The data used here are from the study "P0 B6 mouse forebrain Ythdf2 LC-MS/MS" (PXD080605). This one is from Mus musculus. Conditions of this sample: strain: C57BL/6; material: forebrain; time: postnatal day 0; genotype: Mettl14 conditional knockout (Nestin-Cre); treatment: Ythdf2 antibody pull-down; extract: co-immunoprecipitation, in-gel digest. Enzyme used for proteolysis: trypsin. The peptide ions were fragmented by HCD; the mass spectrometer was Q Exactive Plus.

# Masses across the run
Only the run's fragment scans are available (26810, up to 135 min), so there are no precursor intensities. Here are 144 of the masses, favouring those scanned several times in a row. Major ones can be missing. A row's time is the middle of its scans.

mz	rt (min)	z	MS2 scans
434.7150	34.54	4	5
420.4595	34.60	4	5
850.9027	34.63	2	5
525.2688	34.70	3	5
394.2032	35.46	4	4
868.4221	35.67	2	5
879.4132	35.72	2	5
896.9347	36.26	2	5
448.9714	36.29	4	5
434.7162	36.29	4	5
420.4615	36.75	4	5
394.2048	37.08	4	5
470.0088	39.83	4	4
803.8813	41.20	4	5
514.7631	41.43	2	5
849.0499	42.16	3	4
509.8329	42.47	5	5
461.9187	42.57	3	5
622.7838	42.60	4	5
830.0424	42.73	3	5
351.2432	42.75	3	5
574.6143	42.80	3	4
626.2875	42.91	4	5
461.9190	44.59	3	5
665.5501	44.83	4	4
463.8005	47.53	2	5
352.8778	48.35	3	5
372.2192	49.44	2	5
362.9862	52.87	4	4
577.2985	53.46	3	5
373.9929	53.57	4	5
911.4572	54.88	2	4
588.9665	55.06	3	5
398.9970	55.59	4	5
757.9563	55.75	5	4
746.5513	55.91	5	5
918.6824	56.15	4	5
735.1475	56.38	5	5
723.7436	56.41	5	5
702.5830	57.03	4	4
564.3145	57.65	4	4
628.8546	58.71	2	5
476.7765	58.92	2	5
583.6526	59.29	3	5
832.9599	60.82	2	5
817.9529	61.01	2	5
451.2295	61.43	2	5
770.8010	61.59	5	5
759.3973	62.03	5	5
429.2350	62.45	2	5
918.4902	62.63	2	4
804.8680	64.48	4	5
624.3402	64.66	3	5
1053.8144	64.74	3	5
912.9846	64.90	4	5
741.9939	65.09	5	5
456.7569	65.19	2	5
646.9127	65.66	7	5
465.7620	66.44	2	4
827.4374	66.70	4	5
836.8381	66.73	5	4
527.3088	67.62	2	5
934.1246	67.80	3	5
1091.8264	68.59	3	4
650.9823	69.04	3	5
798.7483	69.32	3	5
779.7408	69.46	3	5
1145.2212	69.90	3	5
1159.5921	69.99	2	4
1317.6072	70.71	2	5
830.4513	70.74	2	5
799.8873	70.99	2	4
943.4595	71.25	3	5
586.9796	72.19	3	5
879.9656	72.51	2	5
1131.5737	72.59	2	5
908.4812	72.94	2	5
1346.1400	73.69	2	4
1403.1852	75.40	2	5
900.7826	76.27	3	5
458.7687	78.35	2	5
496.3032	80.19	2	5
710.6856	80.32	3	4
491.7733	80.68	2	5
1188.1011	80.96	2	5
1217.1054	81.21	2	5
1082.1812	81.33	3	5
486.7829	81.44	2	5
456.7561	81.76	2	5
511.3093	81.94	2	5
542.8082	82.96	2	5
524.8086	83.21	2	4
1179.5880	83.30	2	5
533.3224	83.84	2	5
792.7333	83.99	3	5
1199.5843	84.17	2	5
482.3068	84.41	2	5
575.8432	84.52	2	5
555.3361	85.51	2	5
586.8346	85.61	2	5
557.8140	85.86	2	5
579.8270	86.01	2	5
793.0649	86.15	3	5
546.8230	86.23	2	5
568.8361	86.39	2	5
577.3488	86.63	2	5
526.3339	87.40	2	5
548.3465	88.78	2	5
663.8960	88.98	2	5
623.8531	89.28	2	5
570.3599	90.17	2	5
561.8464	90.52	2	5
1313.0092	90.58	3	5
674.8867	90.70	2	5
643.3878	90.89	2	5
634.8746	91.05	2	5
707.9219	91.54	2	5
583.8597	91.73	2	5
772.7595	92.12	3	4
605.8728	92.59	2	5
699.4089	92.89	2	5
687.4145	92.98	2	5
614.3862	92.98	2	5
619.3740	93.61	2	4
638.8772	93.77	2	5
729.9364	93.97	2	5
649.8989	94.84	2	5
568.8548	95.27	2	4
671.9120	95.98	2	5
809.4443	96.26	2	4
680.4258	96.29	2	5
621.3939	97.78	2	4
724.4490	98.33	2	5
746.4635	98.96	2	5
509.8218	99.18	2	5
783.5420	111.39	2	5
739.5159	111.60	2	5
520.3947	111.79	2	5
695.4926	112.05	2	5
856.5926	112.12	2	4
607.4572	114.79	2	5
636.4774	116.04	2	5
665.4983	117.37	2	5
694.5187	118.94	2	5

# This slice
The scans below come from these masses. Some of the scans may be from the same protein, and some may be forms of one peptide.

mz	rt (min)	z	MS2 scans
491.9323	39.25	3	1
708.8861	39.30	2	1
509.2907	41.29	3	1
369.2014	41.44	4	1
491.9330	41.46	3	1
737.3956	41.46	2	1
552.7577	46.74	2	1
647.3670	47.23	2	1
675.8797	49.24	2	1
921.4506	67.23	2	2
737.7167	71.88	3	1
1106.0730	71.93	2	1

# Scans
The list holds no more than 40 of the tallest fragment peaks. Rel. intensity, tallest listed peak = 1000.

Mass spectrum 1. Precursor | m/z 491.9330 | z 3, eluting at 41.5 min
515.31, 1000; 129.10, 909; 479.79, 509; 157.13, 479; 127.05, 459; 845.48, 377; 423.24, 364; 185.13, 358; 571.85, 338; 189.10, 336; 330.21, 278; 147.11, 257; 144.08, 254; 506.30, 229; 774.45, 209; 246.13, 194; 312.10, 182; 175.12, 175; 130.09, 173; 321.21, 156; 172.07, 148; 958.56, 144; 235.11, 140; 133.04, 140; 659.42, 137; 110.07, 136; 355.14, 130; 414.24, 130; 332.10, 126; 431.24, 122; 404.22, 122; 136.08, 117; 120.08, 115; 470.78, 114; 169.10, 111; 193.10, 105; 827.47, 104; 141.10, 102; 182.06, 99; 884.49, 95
Matched peaks: 147.11 y1, 659.42 y5, 330.21 y5^2+, 774.45 y6, 845.48 y7, 423.24 y7^2+, 958.56 y8, 479.79 y8^2+, 515.31 y9^2+, 571.85 y10^2+, 172.07 b1, 332.10 b2, 129.10 y1-18, 130.09 y1-17, 321.21 y5-18^2+, 827.47 y7-18, 414.24 y7-18^2+, 470.78 y8-18^2+, 506.30 y9-18^2+, 144.08 a1, 157.13 internal-LA-28, 185.13 internal-LA, 133.04 immonium C(cam)
Proposed peptide: [+57.0215]-NC[+57.0215]LALADDRKLK (90%)

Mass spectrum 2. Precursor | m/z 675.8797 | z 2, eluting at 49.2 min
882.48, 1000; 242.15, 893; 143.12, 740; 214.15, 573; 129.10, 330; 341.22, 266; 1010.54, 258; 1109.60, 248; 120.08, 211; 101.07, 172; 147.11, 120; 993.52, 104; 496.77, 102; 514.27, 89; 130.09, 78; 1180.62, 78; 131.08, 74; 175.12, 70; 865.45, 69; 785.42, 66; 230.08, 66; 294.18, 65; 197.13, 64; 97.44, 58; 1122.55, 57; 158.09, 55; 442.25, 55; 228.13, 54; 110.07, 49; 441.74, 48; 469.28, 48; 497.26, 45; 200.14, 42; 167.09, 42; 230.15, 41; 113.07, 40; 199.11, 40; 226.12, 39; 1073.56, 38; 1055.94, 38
Matched peaks: 175.12 y1, 514.27 y5, 882.48 y9, 441.74 y9^2+, 1010.54 y10, 1109.60 y11, 242.15 b2, 341.22 b3, 469.28 b4, 158.09 y1-17, 865.45 y9-17, 993.52 y10-17, 496.77 y10-18^2+, 143.12 a1, 214.15 a2, 200.14 internal-VQ-28, 226.12 internal-QP, 228.13 internal-VQ, 101.07 immonium Q
Proposed peptide: [+57.0215]-IAVQPGTLGPQGR (70%) / another sequence or form (30%)

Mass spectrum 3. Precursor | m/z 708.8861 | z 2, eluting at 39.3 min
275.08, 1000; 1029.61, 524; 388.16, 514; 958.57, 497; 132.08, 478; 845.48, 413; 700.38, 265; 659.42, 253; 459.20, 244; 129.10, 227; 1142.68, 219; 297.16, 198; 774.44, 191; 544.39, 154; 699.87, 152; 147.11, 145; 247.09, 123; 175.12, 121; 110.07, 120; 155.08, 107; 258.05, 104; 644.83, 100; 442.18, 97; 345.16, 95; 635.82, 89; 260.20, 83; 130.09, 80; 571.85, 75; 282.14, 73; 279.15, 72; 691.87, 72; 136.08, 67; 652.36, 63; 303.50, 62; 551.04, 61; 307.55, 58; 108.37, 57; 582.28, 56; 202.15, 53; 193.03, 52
Relative to scan 1, this peptide measures about 57.02 Da lighter. Shared peaks include scan 1's y1, y5, y6, y7, y8 and y10^2+. Moved by the same mass: that scan's b2 to 275.08.
Matched peaks: 147.11 y1, 260.20 y2, 544.39 y4, 659.42 y5, 774.44 y6, 845.48 y7, 958.57 y8, 1029.61 y9, 1142.68 y10, 571.85 y10^2+, 275.08 b2, 388.16 b3, 459.20 b4, 635.82 b11^2+, 129.10 y1-18, 130.09 y1-17, 258.05 b2-17, 442.18 b4-17, 247.09 a2, 699.87 prec-18^2+, 345.16 internal-C[+57.0215]LA
Proposed peptide: NC[+57.0215]LALADDRKLK (99%)

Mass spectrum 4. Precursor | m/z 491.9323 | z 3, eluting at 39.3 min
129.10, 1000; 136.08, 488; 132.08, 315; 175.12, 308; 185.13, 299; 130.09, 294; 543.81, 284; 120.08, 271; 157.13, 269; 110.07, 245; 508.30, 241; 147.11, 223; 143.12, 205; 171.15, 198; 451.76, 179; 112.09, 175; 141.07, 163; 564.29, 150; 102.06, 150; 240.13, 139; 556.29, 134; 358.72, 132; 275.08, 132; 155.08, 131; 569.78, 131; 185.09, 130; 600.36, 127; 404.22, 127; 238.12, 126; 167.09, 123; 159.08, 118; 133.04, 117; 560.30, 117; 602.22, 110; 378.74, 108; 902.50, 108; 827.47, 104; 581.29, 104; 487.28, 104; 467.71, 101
Matched peaks: 147.11 y1, 358.72 y5^2+, 902.50 y7, 451.76 y7^2+, 508.30 y8^2+, 543.81 y9^2+, 600.36 y10^2+, 275.08 b2, 129.10 y1-18, 130.09 y1-17, 112.09 immonium R-17, 133.04 immonium C(cam)
Proposed peptide: NC[+57.0215]LALADD[+57.0215]RKLK (40%) / NC[+57.0215]LALADDRK[+57.0215]LK (25%) / another sequence or form (35%)
The fragments leave the site open.

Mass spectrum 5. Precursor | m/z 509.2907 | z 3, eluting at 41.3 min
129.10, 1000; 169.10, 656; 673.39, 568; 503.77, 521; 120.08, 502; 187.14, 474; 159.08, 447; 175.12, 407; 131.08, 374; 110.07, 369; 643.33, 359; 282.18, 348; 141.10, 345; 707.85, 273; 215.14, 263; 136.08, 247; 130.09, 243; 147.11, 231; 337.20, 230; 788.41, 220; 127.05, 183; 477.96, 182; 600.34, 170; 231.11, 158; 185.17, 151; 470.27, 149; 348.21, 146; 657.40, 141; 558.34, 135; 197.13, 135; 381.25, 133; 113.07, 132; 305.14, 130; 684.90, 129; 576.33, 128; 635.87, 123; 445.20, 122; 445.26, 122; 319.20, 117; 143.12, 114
Matched peaks: 147.11 y1, 319.20 y3, 576.33 y6, 673.39 y7, 337.20 y7^2+, 788.41 y8, 600.34 y12^2+, 635.87 y13^2+, 159.08 b2, 129.10 y1-18, 130.09 y1-17, 131.08 a2, 282.18 internal-PAL, 381.25 internal-PALV
Proposed peptide: ASPALVAKDPGTVATK (99%)

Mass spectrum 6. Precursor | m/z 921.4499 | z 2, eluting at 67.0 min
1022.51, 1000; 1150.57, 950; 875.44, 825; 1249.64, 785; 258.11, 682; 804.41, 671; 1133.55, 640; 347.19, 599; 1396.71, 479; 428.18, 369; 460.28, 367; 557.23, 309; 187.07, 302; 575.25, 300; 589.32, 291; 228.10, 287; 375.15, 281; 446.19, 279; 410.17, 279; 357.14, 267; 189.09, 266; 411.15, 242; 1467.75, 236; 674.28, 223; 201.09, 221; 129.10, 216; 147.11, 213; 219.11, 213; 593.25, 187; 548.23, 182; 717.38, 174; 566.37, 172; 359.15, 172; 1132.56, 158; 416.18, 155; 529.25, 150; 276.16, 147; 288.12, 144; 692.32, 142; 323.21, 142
Matched peaks: 147.11 y1, 276.16 y2, 347.19 y3, 460.28 y4, 589.32 y5, 717.38 y6, 804.41 y7, 875.44 y8, 1022.51 y9, 1150.57 y10, 1249.64 y11, 1396.71 y12, 1467.75 y13, 189.09 b2, 375.15 b4, 446.19 b5, 129.10 y1-18, 1132.56 y10-18, 1133.55 y10-17, 228.10 b3-18, 357.14 b4-18, 428.18 b5-18, 575.25 b6-18, 187.07 internal-GE, 201.09 internal-EA, 219.11 internal-AF, 258.11 internal-QE, 288.12 internal-TGE, 359.15 internal-TGEA, 416.18 internal-ASQE
Proposed peptide: STGEAFVQFASQEIAEK (99%)

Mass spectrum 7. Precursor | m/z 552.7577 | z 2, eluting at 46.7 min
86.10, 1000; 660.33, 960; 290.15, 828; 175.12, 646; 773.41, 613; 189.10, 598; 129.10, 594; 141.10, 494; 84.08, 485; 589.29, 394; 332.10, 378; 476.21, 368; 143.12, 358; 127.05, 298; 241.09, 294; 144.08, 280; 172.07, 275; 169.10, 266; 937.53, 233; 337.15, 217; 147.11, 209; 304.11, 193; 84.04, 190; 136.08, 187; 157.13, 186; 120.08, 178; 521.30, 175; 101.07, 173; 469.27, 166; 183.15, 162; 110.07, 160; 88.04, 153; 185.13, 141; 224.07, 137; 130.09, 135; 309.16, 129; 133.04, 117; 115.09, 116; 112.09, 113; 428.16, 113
Compared with scan 1, this peptide measures about 369.28 Da lighter. Shared peaks include that scan's b1 and b2. Moved by the same mass: scan 1's y5 to 290.15 (y2 here), y7 to 476.21 (y4 here), y8 to 589.29 (y5 here).
Matched peaks: 175.12 y1, 290.15 y2, 476.21 y4, 589.29 y5, 660.33 y6, 773.41 y7, 172.07 b1, 332.10 b2, 428.16 b3-17, 144.08 a1, 304.11 a2, 157.13 internal-LA-28, 185.13 internal-LA, 86.10 immonium L/I, 88.04 immonium D, 112.09 immonium R-17, 133.04 immonium C(cam)
Proposed peptide: [+57.0215]-NC[+57.0215]LALADDR (90%)

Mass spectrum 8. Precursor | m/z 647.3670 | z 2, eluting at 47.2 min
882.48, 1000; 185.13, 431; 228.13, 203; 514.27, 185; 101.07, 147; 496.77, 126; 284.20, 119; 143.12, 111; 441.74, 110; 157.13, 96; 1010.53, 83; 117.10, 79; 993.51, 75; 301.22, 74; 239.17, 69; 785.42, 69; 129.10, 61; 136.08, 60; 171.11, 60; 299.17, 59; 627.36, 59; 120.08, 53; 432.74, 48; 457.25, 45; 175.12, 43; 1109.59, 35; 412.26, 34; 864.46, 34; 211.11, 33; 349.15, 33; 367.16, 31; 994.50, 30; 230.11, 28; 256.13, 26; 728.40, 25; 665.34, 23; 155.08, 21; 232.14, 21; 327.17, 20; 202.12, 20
Matched peaks: 175.12 y1, 232.14 y2, 457.25 y4, 514.27 y5, 627.36 y6, 728.40 y7, 785.42 y8, 882.48 y9, 441.74 y9^2+, 1010.53 y10, 185.13 b2, 284.20 b3, 412.26 b4, 432.74 y9-18^2+, 993.51 y10-17, 496.77 y10-18^2+, 157.13 a2, 143.12 internal-AV-28, 155.08 internal-PG, 171.11 internal-AV, 228.13 internal-VQ, 256.13 internal-PGT, 299.17 internal-AVQ, 101.07 immonium Q
Proposed peptide: IAVQPGTLGPQGR (99%)

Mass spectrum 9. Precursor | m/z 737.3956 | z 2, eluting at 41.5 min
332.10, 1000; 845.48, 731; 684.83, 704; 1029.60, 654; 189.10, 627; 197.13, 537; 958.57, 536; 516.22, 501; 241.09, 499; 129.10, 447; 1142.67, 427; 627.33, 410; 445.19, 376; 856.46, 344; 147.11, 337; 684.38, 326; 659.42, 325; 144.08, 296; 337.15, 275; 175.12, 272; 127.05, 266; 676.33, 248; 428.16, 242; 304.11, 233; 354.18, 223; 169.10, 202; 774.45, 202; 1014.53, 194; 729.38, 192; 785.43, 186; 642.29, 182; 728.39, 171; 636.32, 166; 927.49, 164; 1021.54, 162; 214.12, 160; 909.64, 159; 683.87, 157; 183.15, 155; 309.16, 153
The same neutral mass as scan 1, in a different charge state and at about the same time. Recurring here: that scan's b2, y1, y5, y6, y7 and y8.
Matched peaks: 147.11 y1, 659.42 y5, 774.45 y6, 845.48 y7, 958.57 y8, 1029.60 y9, 1142.67 y10, 332.10 b2, 445.19 b3, 516.22 b4, 129.10 y1-18, 428.16 b3-17, 144.08 a1, 304.11 a2, 728.39 prec-18^2+
Proposed peptide: [+57.0215]-NC[+57.0215]LALADDRKLK (85%) / another sequence or form (15%)

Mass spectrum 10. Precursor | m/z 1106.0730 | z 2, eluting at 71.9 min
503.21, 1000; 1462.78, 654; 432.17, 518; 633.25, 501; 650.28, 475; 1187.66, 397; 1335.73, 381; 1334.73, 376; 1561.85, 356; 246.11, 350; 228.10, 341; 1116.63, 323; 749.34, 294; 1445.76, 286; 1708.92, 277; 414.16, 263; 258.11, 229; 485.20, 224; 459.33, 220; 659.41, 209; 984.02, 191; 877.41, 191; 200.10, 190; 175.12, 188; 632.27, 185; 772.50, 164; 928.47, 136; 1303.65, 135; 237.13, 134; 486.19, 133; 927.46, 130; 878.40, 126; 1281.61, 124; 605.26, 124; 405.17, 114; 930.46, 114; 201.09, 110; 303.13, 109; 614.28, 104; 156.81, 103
Matched peaks: 459.33 y4, 659.41 y6, 772.50 y7, 1116.63 y10, 1187.66 y11, 1334.73 y12, 1462.78 y13, 1561.85 y14, 1708.92 y15, 246.11 b2, 303.13 b3, 432.17 b4, 503.21 b5, 650.28 b6, 749.34 b7, 877.41 b8, 1445.76 y13-17, 228.10 b2-18, 414.16 b4-18, 485.20 b5-18, 632.27 b6-18, 201.09 internal-EA, 258.11 internal-QE, 405.17 internal-GEAF, 1335.73 y12 isotope
Proposed peptide: [+57.0215]-STGEAFVQFASQEIAEKALK (35%) / STGE[+57.0215]AFVQFASQEIAEKALK (25%) / another sequence or form (40%)
The fragments leave the site open.

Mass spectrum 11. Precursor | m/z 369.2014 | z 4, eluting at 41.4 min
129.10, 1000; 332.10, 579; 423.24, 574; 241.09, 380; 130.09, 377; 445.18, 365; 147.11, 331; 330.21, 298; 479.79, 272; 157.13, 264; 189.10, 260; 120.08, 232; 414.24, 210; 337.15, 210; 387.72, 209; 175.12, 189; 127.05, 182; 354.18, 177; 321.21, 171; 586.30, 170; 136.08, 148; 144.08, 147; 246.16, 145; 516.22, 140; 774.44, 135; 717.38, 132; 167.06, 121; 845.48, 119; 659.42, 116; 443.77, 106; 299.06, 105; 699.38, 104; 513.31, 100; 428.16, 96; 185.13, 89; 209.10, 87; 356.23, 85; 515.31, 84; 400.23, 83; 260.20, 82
The same neutral mass as scan 9, at another charge and at about the same time. The peaks in common include that scan's b2, b3, b4, y1, y5, y6 and y7.
Matched peaks: 147.11 y1, 260.20 y2, 659.42 y5, 330.21 y5^2+, 774.44 y6, 387.72 y6^2+, 845.48 y7, 423.24 y7^2+, 479.79 y8^2+, 515.31 y9^2+, 332.10 b2, 445.18 b3, 516.22 b4, 129.10 y1-18, 130.09 y1-17, 321.21 y5-18^2+, 414.24 y7-18^2+, 428.16 b3-17, 144.08 a1, 157.13 internal-LA-28, 185.13 internal-LA, 400.23 internal-DRK, 513.31 internal-DRKL
Proposed peptide: [+57.0215]-NC[+57.0215]LALADDRKLK (90%)

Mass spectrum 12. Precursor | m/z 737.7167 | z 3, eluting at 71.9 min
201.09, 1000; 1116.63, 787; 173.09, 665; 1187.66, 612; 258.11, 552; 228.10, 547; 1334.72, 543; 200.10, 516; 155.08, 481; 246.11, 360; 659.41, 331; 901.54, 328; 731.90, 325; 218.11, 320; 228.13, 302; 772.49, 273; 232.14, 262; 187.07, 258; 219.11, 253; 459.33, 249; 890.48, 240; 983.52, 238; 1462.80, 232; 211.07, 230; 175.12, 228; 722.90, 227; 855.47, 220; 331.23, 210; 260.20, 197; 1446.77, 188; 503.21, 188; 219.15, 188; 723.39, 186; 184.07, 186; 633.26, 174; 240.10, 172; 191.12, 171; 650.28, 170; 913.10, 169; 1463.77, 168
Matched peaks: 260.20 y2, 331.23 y3, 459.33 y4, 659.41 y6, 772.49 y7, 901.54 y8, 1116.63 y10, 1187.66 y11, 1334.72 y12, 1462.80 y13, 731.90 y13^2+, 890.48 y16^2+, 983.52 y18^2+, 246.11 b2, 503.21 b5, 722.90 y13-18^2+, 723.39 y13-17^2+, 228.10 b2-18, 218.11 a2, 173.09 internal-EA-28, 187.07 internal-GE, 191.12 internal-AF-28, 201.09 internal-EA, 219.11 internal-AF, 228.13 internal-VQ, 240.10 internal-QE-18, 258.11 internal-QE
Proposed peptide: [+57.0215]-STGEAFVQFASQEIAEKALK (45%) / STGE[+57.0215]AFVQFASQEIAEKALK (25%) / another sequence or form (30%)
The fragments leave the site open.

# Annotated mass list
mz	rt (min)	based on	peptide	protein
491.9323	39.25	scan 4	NC[+57.0215]LALADD[+57.0215]RKLK (only a guess)	Macroh2a1, if the peptide is right
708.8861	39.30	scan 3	NC[+57.0215]LALADDRKLK	Macroh2a1
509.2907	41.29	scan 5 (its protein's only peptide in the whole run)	ASPALVAKDPGTVATK	Stam (rests on one peptide)
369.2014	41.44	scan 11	[+57.0215]-NC[+57.0215]LALADDRKLK	Macroh2a1
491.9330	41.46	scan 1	[+57.0215]-NC[+57.0215]LALADDRKLK	Macroh2a1
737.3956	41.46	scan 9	[+57.0215]-NC[+57.0215]LALADDRKLK	Macroh2a1
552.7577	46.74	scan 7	[+57.0215]-NC[+57.0215]LALADDR	Macroh2a1
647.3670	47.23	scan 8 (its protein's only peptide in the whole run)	IAVQPGTLGPQGR	Col4a2 (rests on one peptide)
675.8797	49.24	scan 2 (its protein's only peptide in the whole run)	[+57.0215]-IAVQPGTLGPQGR (uncertain)	Col4a2, if the peptide is right (rests on one peptide)
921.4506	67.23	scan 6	STGEAFVQFASQEIAEK	Hnrnph1 (or a close relative)
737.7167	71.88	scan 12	[+57.0215]-STGEAFVQFASQEIAEKALK (only a guess)	Hnrnph1 (or a close relative), if the peptide is right
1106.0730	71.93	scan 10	[+57.0215]-STGEAFVQFASQEIAEKALK (only a guess)	Hnrnph1 (or a close relative), if the peptide is right

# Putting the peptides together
- Scans 1, 3, 7, 9 and 11: 2 peptides of Core histone macro-H2A.1 (Macroh2a1, Q9QZQ8). These scans cover residues 293-304 of its 369 residues. Scan 4 may belong here too.